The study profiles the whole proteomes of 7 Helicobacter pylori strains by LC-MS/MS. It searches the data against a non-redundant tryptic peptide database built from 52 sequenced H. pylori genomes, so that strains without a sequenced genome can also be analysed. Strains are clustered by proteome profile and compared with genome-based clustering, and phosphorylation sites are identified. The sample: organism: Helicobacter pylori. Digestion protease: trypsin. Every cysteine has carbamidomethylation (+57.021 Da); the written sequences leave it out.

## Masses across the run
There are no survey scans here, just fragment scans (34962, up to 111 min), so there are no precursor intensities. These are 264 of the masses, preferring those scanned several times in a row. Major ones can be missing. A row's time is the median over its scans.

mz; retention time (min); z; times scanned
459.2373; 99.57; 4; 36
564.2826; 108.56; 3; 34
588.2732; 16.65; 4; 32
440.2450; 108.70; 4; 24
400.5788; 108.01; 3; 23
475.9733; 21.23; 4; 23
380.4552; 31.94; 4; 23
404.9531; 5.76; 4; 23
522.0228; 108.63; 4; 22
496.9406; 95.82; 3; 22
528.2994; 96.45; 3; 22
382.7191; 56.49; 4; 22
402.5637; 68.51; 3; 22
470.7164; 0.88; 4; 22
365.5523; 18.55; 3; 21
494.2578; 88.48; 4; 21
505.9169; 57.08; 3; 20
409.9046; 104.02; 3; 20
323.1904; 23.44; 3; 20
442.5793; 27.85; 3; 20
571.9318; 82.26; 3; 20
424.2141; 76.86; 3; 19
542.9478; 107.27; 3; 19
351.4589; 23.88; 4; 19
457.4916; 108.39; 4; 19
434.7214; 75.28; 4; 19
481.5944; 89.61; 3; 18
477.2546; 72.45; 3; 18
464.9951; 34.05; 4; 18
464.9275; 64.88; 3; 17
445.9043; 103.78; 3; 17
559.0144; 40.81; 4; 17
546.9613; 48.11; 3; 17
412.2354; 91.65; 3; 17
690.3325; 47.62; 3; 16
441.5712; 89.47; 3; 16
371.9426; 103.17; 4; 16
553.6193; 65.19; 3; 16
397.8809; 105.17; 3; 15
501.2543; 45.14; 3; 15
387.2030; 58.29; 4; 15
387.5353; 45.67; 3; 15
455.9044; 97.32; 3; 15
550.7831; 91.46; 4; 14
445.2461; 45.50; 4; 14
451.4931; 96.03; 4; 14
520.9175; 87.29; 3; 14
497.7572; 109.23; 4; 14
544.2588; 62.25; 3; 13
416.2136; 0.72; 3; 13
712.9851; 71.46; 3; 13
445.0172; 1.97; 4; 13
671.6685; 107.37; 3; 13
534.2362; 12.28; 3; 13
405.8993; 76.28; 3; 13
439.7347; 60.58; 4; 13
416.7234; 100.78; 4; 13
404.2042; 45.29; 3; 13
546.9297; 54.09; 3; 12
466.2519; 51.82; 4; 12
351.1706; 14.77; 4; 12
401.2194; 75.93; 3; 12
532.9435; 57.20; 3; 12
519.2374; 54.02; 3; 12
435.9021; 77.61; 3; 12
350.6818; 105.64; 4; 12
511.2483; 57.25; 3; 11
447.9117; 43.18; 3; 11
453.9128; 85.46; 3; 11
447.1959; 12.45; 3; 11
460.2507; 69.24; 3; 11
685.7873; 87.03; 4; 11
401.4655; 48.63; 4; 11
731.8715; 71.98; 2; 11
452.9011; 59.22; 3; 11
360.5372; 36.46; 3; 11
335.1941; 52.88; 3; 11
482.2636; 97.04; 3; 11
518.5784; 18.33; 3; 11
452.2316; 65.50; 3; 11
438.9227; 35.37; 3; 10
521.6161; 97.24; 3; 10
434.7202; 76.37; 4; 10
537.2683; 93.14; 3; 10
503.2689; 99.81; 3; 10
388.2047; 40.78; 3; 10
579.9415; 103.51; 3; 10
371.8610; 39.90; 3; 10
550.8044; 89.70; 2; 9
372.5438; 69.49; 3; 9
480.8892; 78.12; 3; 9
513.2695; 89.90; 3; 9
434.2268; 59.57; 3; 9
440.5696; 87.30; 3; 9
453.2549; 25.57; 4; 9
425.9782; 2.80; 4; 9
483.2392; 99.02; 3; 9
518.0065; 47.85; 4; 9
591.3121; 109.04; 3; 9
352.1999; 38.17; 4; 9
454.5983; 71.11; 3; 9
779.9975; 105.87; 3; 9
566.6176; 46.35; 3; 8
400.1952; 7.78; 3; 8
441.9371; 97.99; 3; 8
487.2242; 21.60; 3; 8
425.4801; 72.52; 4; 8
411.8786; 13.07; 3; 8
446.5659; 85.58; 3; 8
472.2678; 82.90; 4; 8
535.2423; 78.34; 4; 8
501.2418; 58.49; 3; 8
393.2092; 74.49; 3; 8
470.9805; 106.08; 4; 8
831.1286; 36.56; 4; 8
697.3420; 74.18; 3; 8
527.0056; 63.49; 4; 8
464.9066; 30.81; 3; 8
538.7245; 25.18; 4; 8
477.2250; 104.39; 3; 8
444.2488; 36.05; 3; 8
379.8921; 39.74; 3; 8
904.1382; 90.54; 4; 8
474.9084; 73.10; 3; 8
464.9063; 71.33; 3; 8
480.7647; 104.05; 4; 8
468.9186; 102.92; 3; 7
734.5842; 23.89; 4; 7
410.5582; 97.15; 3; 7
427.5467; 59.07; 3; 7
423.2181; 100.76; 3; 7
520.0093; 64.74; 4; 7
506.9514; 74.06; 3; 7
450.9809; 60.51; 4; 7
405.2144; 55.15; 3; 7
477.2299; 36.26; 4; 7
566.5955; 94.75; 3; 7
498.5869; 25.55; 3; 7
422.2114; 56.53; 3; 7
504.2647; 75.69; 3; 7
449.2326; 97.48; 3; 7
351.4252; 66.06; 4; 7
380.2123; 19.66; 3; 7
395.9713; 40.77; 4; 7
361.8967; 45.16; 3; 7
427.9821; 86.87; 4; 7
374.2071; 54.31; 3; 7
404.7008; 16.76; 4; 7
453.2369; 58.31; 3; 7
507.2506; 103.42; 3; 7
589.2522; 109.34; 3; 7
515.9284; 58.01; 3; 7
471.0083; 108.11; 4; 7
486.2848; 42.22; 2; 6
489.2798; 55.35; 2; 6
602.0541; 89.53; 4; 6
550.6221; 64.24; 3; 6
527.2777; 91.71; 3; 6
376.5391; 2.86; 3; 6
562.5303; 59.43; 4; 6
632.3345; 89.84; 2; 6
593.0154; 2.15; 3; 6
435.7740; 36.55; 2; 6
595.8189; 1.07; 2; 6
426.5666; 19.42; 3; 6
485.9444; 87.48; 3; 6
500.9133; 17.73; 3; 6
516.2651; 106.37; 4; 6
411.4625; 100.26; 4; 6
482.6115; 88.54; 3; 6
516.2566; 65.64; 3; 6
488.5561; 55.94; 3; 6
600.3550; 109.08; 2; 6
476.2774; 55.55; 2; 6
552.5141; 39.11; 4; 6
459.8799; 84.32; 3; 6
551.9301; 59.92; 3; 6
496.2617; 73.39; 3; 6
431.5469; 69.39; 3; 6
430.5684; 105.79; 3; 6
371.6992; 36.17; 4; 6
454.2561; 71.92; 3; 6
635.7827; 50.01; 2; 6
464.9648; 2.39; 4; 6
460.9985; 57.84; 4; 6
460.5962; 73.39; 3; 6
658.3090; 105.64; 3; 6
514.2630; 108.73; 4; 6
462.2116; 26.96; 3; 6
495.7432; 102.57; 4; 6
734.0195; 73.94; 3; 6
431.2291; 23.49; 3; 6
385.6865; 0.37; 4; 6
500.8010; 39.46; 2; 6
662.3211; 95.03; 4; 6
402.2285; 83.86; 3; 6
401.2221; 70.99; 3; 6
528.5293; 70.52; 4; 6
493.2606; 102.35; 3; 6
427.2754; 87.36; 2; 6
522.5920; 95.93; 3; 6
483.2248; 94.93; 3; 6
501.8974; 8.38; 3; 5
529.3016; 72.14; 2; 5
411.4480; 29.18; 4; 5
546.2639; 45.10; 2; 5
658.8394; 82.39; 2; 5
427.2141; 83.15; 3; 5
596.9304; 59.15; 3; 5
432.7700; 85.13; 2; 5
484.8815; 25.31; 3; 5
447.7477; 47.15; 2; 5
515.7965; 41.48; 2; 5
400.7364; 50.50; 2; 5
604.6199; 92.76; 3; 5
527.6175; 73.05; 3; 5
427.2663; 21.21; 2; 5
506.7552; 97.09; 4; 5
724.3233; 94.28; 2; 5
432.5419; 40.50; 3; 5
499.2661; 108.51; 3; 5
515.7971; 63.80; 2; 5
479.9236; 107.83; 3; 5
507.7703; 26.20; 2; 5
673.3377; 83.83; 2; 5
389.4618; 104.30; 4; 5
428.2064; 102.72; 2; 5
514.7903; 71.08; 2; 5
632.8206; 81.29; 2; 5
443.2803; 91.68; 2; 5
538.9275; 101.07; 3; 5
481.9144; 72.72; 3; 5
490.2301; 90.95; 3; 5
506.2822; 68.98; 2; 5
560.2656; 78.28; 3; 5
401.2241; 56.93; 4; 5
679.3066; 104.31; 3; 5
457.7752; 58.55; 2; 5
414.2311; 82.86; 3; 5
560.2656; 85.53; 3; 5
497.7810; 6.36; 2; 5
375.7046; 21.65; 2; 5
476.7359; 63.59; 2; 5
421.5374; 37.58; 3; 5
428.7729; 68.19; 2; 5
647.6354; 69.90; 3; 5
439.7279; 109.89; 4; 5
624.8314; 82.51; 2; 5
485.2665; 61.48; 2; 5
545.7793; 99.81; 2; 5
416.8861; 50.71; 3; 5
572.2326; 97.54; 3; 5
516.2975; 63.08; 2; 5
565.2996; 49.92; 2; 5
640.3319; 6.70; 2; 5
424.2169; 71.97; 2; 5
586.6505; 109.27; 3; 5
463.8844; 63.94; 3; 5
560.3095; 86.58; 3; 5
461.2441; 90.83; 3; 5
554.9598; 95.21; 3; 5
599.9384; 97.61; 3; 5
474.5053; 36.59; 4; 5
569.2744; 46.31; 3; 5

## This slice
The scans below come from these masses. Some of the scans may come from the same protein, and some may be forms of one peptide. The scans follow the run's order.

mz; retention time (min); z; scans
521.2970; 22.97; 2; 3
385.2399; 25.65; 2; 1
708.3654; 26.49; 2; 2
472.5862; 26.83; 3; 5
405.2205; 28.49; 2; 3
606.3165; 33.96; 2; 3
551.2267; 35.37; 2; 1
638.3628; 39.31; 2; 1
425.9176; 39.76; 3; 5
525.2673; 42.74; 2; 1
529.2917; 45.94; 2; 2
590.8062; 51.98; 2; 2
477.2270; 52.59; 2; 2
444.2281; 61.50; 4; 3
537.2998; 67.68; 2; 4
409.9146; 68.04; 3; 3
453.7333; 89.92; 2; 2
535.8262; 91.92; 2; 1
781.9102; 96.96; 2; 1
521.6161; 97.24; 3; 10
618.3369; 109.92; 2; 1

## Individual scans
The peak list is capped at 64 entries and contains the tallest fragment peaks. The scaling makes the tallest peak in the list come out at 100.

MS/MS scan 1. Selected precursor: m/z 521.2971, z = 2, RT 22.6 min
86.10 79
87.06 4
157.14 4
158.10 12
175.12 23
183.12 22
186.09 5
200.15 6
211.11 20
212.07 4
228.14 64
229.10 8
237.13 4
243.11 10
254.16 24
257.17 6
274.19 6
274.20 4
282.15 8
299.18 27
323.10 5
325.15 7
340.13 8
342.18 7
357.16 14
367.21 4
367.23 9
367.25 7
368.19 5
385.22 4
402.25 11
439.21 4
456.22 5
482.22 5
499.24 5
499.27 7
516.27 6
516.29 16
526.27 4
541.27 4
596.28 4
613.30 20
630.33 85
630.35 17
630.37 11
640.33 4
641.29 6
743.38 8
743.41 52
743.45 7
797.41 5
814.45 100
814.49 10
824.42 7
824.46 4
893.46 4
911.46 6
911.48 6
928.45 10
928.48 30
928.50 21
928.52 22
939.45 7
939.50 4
Peak annotations: 274.19 [y2 +VR] | 402.25 [y3 +Q] | 516.29 [y4 +N] | 630.33 [y5 +N] | 743.41 [y6 +L] | 814.45 [y7 +A] | 928.50 [y8 +N] | 299.18 [b3 +INA] | 640.33 [b6 +LNN] | 385.22 [y3-NH3] | 613.30 [y5-NH3] | 911.48 [y8-NH3] | 456.22 [internal NNQV]
Putative peptide: INALNNQVR
Estimated probability: 99%

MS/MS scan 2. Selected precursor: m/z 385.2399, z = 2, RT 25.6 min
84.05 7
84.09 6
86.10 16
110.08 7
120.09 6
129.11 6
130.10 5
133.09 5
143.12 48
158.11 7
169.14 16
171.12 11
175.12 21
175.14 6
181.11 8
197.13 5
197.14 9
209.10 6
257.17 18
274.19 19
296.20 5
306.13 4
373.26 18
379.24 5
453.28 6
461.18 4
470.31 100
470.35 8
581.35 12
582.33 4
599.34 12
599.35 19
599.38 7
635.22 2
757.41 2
Peak annotations: 274.19 [y2 +VR] | 373.26 [y3 +V] | 470.31 [y4 +P] | 599.35 [y5 +E] | 453.28 [y4-NH3] | 582.33 [y5-NH3] | 129.11 [immonium R]
Putative peptide: GIEPVVR
Estimated probability: 99%

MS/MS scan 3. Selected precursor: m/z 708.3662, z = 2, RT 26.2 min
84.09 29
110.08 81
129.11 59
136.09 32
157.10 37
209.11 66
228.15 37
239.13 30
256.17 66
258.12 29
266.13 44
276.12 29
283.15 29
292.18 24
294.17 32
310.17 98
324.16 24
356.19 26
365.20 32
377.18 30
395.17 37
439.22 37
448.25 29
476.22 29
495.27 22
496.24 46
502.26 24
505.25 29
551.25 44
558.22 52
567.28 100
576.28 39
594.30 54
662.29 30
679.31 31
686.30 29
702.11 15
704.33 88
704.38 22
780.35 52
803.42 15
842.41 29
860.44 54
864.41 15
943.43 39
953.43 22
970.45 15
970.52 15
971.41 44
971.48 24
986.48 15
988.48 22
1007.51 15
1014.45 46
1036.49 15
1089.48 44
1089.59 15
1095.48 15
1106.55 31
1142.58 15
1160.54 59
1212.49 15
Peak annotations: 310.17 [y2 +YK] | 439.22 [y3 +E] | 496.24 [y4 +G] | 567.28 [y5 +A] | 704.33 [y6 +H] | 803.42 [y7 +V] | 860.44 [y8 +G] | 988.48 [y9 +Q] | 256.17 [b3 +VGV] | 1106.55 [b12] | 842.41 [y8-H2O] | 1142.58 [y11-H2O]
Putative peptide: VGVATQGVHAGEYK
Estimated probability: 99%

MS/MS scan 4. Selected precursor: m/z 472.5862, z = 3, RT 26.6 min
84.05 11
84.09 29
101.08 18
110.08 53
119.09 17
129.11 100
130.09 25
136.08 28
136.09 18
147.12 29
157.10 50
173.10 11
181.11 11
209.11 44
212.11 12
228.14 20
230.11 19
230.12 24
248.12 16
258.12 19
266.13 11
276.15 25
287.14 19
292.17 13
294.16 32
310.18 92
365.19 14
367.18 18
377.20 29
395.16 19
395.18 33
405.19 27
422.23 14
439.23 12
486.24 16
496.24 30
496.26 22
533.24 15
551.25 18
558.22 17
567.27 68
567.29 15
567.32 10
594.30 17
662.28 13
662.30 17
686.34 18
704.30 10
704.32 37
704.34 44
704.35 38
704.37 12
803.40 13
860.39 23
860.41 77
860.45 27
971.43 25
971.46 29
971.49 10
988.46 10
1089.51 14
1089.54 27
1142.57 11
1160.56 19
The same neutral mass as scan 3, at another charge and at about the same time. The peaks in common include that scan's y2, y4, y5, y6 and y7.
Peak annotations: 310.18 [y2 +YK] | 496.24 [y4 +GE] | 567.27 [y5 +A] | 704.34 [y6 +H] | 803.40 [y7 +V] | 860.41 [y8 +G] | 1089.54 [y10 +TQ] | 1160.56 [y11 +A] | 686.34 [y6-H2O] | 971.46 [y9-NH3] | 486.24 [y9-NH3^2+] | 1142.57 [y11-H2O] | 365.19 [internal GVHA]
Putative peptide: VGVATQGVHAGEYK
Estimated probability: 99%

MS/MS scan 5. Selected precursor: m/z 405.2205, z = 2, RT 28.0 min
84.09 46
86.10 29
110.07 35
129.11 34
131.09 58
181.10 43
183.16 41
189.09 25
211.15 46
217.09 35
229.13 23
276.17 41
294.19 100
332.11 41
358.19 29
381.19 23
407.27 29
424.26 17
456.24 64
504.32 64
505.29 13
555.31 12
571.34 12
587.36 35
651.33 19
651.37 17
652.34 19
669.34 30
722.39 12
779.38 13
Peak annotations: 294.19 [y2 +FK] | 407.27 [y3 +I] | 504.32 [y4 +P] | 722.39 [y6 +AM[Oxidation]] | 587.36 [y5-CH4SO]
Putative peptide: SAM[Oxidation]PIFK
Estimated probability: 99%

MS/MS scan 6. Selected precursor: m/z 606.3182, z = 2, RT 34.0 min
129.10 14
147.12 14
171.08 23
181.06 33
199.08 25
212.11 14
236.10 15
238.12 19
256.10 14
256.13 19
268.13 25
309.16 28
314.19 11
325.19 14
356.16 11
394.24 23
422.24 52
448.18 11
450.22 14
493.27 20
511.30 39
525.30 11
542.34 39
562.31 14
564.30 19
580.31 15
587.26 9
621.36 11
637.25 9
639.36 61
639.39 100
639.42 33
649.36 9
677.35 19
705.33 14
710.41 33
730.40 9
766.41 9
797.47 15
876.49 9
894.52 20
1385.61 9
Peak annotations: 542.34 [y5] | 639.39 [y6 +P] | 710.41 [y7 +A] | 894.52 [y9 +PS] | 525.30 [y5-NH3] | 876.49 [y9-H2O] | 238.12 [internal PSA-H2O] | 256.13 [internal PSA] | 422.24 [internal PPNL] | 493.27 [internal PPNLA]
Putative peptide: ESTPSAPPNLAK
Estimated probability: 90%

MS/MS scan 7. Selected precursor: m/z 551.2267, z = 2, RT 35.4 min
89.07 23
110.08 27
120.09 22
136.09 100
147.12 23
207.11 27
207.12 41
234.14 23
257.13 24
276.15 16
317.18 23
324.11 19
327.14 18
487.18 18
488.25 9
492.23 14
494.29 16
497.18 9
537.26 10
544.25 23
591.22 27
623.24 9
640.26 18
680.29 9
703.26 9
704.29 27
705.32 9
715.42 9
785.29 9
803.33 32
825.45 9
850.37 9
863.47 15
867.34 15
Peak annotations: 234.14 [y2 +SK] | 544.25 [y4 +YM[Oxidation]] | 704.29 [y5 +C] | 867.34 [y6 +Y] | 317.18 [y3-CH4SO] | 703.26 [b5-H2O] | 207.11 [a2]
Putative peptide: AYYCYM[Oxidation]SK
Estimated probability: 99%

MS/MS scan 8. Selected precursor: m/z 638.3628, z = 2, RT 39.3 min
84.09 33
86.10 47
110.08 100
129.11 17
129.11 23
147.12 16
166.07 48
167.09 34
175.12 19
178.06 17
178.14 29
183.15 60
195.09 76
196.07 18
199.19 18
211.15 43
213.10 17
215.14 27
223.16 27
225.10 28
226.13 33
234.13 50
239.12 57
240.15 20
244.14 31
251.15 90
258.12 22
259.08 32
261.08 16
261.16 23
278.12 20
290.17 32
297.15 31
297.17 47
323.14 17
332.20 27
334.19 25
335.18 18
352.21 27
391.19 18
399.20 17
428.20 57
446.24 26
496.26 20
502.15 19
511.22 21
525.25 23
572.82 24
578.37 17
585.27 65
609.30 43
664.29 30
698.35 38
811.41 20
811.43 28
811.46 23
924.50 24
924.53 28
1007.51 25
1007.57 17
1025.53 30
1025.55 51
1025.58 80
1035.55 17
Peak annotations: 175.12 [y1 +R] | 391.19 [y3 +SE] | 585.27 [y5 +GH] | 698.35 [y6 +I] | 811.43 [y7 +L] | 924.53 [y8 +L] | 1025.58 [y9 +T] | 251.15 [b2 +IH] | 578.37 [b5 +TLL] | 511.22 [y4-NH3] | 1007.57 [y9-H2O] | 572.82 [y10-H2O^2+] | 334.19 [b3-H2O] | 129.11 [immonium R]
Putative peptide: IHTLLIGHSER
Estimated probability: 99%

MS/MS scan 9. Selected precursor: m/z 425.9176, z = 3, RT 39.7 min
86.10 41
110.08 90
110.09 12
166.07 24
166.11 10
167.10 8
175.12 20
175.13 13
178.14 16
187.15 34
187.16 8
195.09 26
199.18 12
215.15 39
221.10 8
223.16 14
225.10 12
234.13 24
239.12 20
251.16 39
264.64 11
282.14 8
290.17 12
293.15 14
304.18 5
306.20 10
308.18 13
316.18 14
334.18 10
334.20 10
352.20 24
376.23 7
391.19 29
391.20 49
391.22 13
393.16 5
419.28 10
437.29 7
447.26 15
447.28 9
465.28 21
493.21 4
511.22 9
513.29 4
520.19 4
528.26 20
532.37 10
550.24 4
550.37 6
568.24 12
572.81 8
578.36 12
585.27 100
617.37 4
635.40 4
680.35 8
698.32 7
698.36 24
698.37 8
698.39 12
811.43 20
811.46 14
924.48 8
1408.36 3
Same neutral mass as scan 8, in a different charge state and at about the same time. Recurring here: that scan's b5, y1, y3, y5, y6 and y7.
Peak annotations: 175.12 [y1 +R] | 391.19 [y3 +SE] | 528.26 [y4 +H] | 585.27 [y5 +G] | 698.36 [y6 +I] | 811.43 [y7 +L] | 513.29 [y9^2+ +TL] | 352.20 [b3 +IHT] | 465.28 [b4 +L] | 578.36 [b5 +L] | 511.22 [y4-NH3] | 568.24 [y5-NH3] | 680.35 [y6-H2O] | 572.81 [y10-H2O^2+] | 334.18 [b3-H2O] | 550.37 [a5]
Putative peptide: IHTLLIGHSER
Estimated probability: 99%

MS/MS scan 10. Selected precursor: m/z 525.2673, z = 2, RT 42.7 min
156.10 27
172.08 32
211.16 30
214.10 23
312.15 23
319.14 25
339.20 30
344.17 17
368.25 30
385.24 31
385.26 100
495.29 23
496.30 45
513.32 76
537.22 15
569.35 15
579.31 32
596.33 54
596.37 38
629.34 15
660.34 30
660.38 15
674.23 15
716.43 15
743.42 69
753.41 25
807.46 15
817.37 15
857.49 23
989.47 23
Peak annotations: 385.26 [y3 +PLR] | 513.32 [y4 +Q] | 660.34 [y5 +M[Oxidation]] | 537.22 [b5] | 743.42 [y6-CH4SO] | 319.14 [internal GNF] | 339.20 [internal QPL]
Putative peptide: AGNFM[Oxidation]QPLR
Estimated probability: 90%

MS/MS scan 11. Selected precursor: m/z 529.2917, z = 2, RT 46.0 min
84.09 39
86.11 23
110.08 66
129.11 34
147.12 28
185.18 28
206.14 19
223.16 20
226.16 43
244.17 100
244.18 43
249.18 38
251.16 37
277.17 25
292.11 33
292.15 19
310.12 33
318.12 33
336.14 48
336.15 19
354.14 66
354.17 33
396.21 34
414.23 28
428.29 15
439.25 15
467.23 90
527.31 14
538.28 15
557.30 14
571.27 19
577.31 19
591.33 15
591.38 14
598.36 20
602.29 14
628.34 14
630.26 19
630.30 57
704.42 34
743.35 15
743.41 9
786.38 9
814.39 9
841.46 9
Peak annotations: 244.17 [y2 +PK] | 428.29 [y4 +IA] | 704.42 [y6 +LY] | 354.14 [b3 +DTH] | 467.23 [b4 +L] | 630.30 [b5 +Y] | 226.16 [y2-H2O] | 206.14 [y4-NH3^2+] | 336.14 [b3-H2O]
Putative peptide: DTHLYIAPK
Estimated probability: 90%

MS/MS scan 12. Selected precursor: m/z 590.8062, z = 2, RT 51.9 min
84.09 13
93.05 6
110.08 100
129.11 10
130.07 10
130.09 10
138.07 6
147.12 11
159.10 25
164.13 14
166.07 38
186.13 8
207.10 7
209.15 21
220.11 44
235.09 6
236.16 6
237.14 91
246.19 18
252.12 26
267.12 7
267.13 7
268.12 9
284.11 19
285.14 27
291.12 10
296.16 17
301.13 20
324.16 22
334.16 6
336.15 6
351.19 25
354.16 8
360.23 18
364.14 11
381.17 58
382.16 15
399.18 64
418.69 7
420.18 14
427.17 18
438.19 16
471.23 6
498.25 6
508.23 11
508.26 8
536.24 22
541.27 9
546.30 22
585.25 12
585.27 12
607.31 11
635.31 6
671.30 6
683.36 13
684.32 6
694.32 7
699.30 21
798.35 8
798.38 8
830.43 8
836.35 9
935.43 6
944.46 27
Peak annotations: 360.23 [y3 +NVK] | 546.30 [y4 +W] | 683.36 [y5 +H] | 830.43 [y6 +F] | 944.46 [y7 +N] | 541.27 [y8^2+ +H] | 498.25 [b4] | 635.31 [b5 +H] | 935.43 [b7 +WN] | 607.31 [a5]
Putative peptide: VHNFHWNVK
Estimated probability: 90%

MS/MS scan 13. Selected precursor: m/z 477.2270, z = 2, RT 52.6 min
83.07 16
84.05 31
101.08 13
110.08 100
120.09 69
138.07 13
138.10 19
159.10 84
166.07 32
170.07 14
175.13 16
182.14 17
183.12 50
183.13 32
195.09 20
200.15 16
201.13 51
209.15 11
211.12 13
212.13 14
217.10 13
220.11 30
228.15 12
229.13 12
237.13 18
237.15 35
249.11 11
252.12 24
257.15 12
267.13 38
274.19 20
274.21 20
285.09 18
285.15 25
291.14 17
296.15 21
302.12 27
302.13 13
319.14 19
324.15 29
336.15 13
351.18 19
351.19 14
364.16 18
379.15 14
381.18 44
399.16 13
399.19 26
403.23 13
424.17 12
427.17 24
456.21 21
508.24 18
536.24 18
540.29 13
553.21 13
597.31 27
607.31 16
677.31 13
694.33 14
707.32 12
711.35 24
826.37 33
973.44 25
Peak annotations: none made
Putative peptide: unidentified

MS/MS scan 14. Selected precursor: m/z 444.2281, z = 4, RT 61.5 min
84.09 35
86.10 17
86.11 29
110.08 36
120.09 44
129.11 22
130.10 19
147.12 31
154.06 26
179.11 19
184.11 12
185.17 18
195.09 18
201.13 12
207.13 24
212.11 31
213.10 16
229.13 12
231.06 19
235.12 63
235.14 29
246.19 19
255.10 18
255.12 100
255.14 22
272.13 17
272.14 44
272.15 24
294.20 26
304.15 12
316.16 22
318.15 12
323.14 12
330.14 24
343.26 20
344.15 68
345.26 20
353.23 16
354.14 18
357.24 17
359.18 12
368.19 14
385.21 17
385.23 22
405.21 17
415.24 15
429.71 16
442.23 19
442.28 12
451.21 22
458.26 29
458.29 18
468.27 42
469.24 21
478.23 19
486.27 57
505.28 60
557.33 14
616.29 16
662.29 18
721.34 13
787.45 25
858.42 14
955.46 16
Peak annotations: 505.28 [y4] | 721.34 [y6 +SE] | 858.42 [y7 +H] | 429.71 [y7^2+] | 955.46 [y8 +P] | 478.23 [y8^2+] | 272.13 [b2 +DR] | 486.27 [b4 +LT] | 368.19 [b3-NH3] | 469.24 [b4-NH3] | 235.12 [b4-NH3^2+]
Putative peptide: DRLTVSM[Oxidation]PHSEPNFK
Estimated probability: 90%

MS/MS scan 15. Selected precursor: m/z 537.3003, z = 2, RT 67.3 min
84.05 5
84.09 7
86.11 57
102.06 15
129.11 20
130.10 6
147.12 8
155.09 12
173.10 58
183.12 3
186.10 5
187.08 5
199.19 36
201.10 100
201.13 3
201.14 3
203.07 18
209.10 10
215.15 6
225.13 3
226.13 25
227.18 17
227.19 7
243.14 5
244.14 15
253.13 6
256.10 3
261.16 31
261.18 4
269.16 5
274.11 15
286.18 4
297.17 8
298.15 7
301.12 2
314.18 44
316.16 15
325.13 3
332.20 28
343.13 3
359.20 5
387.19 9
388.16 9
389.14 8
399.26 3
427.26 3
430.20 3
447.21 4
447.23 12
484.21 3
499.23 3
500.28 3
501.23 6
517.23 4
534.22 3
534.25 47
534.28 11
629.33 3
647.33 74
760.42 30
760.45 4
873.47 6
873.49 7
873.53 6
Peak annotations: 447.21 [y4] | 534.25 [y5 +S] | 647.33 [y6 +I] | 760.42 [y7 +I] | 873.49 [y8 +L] | 427.26 [b4] | 243.14 [y2-H2O] | 314.18 [y3-H2O] | 517.23 [y5-NH3] | 629.33 [y6-H2O]
Putative peptide: AELIISDANK
Estimated probability: 99%

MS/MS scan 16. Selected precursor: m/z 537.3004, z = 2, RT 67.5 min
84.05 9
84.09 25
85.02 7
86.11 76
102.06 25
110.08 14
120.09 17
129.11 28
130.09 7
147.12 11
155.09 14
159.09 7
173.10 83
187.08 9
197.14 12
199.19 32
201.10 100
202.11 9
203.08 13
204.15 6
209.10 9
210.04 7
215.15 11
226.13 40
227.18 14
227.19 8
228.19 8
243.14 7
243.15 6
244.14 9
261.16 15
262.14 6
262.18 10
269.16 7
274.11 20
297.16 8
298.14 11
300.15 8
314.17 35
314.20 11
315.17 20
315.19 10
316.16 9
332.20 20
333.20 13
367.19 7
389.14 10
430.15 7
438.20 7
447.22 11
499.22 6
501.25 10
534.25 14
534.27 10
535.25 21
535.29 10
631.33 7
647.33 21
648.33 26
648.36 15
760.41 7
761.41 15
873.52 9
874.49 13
The same precursor as scan 15 and at about the same time. Shared peaks include that scan's y4, y5, y6 and y7.
Peak annotations: 332.20 [y3 +ANK] | 447.22 [y4 +D] | 534.25 [y5 +S] | 647.33 [y6 +I] | 760.41 [y7 +I] | 873.52 [y8 +L] | 314.17 [b3 +AEL] | 315.17 [y3-NH3]
Putative peptide: AELIISDANK
Estimated probability: 90%

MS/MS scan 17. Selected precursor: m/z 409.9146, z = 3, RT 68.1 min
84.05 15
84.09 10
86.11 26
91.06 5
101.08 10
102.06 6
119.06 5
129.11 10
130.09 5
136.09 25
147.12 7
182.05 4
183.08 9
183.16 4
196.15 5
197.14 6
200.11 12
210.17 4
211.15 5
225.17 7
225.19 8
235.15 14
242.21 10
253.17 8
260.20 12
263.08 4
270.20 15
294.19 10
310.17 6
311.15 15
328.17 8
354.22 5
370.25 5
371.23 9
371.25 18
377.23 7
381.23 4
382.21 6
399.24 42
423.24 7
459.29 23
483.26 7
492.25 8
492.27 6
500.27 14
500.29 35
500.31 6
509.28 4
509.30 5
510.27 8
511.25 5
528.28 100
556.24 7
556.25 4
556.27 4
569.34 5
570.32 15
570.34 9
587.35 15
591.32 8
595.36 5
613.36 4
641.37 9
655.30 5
Peak annotations: 459.29 [y4] | 587.35 [y5 +Q] | 399.24 [b3 +RLE] | 528.28 [b4 +E] | 641.37 [b5 +I] | 570.32 [y5-NH3] | 381.23 [b3-H2O] | 382.21 [b3-NH3] | 510.27 [b4-H2O] | 511.25 [b4-NH3] | 129.11 [a1] | 371.23 [a3]
Putative peptide: RLEEIQAQLK
Estimated probability: 90%

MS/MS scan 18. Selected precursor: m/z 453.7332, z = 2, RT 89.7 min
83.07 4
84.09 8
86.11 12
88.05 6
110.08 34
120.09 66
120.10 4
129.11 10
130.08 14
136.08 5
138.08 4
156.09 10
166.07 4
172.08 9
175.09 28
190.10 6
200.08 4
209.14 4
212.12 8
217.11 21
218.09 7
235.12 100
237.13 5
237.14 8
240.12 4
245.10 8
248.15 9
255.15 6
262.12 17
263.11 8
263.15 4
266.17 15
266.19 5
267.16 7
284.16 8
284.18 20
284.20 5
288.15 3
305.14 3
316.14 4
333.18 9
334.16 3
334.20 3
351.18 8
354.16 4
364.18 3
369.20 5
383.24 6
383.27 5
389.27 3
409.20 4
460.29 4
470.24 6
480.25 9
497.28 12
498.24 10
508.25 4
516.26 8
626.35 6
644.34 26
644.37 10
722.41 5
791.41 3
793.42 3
Peak annotations: 383.24 [y3 +VHK] | 497.28 [y4 +N] | 644.34 [y5 +F] | 791.41 [y6 +F] | 480.25 [y4-NH3]
Putative peptide: DFFNVHK
Estimated probability: 70%

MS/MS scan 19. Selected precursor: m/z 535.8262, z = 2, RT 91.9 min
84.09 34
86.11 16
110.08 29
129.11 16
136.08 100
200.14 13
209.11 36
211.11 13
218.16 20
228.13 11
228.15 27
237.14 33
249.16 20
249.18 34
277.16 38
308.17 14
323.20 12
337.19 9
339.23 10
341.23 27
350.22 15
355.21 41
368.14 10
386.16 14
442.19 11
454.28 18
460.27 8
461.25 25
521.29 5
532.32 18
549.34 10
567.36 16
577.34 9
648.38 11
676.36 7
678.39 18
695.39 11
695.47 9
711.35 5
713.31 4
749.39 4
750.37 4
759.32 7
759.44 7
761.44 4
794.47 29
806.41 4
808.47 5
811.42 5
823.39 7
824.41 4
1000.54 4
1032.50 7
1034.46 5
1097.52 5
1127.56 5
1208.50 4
Peak annotations: 218.16 [y2 +AK] | 355.21 [y3 +H] | 454.28 [y4 +V] | 567.36 [y5 +L] | 794.47 [y7 +VQ] | 277.16 [b2 +YL] | 200.14 [y2-H2O] | 678.39 [y6-NH3] | 249.16 [a2]
Putative peptide: YLVQLVHAK
Estimated probability: 98%

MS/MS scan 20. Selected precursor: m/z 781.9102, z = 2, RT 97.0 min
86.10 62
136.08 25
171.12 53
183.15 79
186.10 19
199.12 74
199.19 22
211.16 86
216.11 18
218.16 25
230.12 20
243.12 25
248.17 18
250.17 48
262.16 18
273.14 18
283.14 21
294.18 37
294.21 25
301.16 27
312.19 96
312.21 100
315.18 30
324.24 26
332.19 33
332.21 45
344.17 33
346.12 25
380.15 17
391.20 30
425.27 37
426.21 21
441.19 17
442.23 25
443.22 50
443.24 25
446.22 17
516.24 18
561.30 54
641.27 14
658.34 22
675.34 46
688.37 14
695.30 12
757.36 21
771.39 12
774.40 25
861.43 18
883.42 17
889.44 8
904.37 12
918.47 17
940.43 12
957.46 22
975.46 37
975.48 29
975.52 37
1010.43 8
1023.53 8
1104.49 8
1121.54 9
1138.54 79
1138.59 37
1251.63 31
Peak annotations: 332.19 [y3 +NAK] | 561.30 [y5 +TQ] | 675.34 [y6 +N] | 774.40 [y7 +V] | 861.43 [y8 +S] | 918.47 [y9 +G] | 975.48 [y10 +G] | 1138.54 [y11 +Y] | 1251.63 [y12 +L] | 312.19 [b3 +TPL] | 425.27 [b4 +L] | 443.22 [y4-NH3] | 957.46 [y10-H2O] | 294.18 [b3-H2O] | 771.39 [b8-H2O] | 391.20 [internal LYGG]
Putative peptide: TPLLYGGSVNTQNAK
Estimated probability: 99%

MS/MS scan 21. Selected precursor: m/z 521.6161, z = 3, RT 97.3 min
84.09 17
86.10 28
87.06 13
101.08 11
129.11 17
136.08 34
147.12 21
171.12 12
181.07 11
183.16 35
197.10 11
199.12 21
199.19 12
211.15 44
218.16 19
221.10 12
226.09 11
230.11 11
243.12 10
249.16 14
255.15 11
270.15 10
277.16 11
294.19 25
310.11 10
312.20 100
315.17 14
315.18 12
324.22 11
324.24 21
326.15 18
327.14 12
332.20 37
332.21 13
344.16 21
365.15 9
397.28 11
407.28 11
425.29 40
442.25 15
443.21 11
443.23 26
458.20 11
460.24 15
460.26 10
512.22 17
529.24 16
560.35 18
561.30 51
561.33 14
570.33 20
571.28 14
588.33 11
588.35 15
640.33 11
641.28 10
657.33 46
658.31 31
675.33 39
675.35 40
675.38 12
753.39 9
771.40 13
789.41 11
Same neutral mass as scan 20, in a different charge state and at about the same time. Shared peaks include that scan's b3, y3, y5 and y6.
Peak annotations: 332.20 [y3 +NAK] | 460.24 [y4 +Q] | 561.30 [y5 +T] | 675.35 [y6 +N] | 312.20 [b3 +TPL] | 588.33 [b5 +LY] | 789.41 [b8 +GGS] | 315.17 [y3-NH3] | 443.23 [y4-NH3] | 657.33 [y6-H2O] | 658.31 [y6-NH3] | 570.33 [b5-H2O] | 771.40 [b8-H2O] | 560.35 [a5]
Putative peptide: TPLLYGGSVNTQNAK
Estimated probability: 99%

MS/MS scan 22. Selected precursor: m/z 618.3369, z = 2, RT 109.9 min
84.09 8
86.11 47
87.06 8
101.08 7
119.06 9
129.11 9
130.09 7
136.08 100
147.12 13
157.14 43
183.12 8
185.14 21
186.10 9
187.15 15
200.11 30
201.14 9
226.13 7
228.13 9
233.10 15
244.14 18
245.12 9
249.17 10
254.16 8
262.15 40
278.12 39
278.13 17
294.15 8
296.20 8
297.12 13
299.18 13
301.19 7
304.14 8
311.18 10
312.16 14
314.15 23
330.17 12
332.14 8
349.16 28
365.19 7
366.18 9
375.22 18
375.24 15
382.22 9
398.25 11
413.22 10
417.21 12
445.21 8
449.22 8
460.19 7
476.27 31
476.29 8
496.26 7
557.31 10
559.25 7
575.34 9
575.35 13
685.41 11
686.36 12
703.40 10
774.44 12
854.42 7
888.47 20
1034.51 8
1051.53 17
Peak annotations: 375.22 [y3 +LDK] | 476.27 [y4 +T] | 575.34 [y5 +V] | 703.40 [y6 +Q] | 774.44 [y7 +A] | 888.47 [y8 +N] | 1051.53 [y9 +Y] | 1034.51 [y9-NH3] | 445.21 [b4-NH3]
Putative peptide: ALYNAQVTLDK
Estimated probability: 90%

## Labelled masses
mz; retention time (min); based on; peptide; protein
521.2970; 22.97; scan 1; INALNNQVR; alpA
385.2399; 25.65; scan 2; GIEPVVR; gltX
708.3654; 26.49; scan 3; VGVATQGVHAGEYK; Endopeptidase IV (A0AAE5U800)
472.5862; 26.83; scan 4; VGVATQGVHAGEYK; Endopeptidase IV (A0AAE5U800)
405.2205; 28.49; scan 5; SAM[Oxidation]PIFK; tpiA
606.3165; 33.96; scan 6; ESTPSAPPNLAK; a variant or close relative of Endopeptidase IV (A0AAE5U800)
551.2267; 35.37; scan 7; AYYCYM[Oxidation]SK; gltX
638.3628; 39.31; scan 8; IHTLLIGHSER; tpiA
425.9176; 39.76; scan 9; IHTLLIGHSER; tpiA
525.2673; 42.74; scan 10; AGNFM[Oxidation]QPLR; gltX
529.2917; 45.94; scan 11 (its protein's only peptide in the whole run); DTHLYIAPK; rqcP (rests on one peptide)
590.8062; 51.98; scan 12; VHNFHWNVK; dps
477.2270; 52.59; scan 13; unlabelled; -
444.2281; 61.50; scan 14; DRLTVSM[Oxidation]PHSEPNFK; ureE
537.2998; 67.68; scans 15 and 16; AELIISDANK; atpF
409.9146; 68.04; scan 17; RLEEIQAQLK; atpF
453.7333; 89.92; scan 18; DFFNVHK (uncertain); dps, if the peptide is right
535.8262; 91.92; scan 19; YLVQLVHAK; hemE
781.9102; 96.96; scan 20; TPLLYGGSVNTQNAK; tpiA
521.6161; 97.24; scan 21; TPLLYGGSVNTQNAK; tpiA
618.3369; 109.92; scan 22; ALYNAQVTLDK; alpA

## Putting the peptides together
- Scans 1 and 22: 2 peptides of Adhesin (alpA, A0PAR8). These scans cover residues 311-330 of its 517 residues.
- Scans 2, 7 and 10: 3 peptides of Glutamate--tRNA ligase (gltX, A0AB36S374). These scans cover residues 96-103, 136-142 and 421-429 of its 463 residues.
- Scans 3, 4 and 6: 2 peptides of Endopeptidase IV (BB406_07345, A0AAE5U800) or of its close relatives.
- Scans 5, 8, 9, 20 and 21: 3 peptides of Triosephosphate isomerase (tpiA, P56076). These scans cover residues 11-17, 83-93 and 190-204 of its 234 residues.
- Scans 15, 16 and 17: 2 peptides of ATP synthase subunit b (atpF, Q9ZK77). These scans cover residues 65-74 and 94-103 of its 171 residues.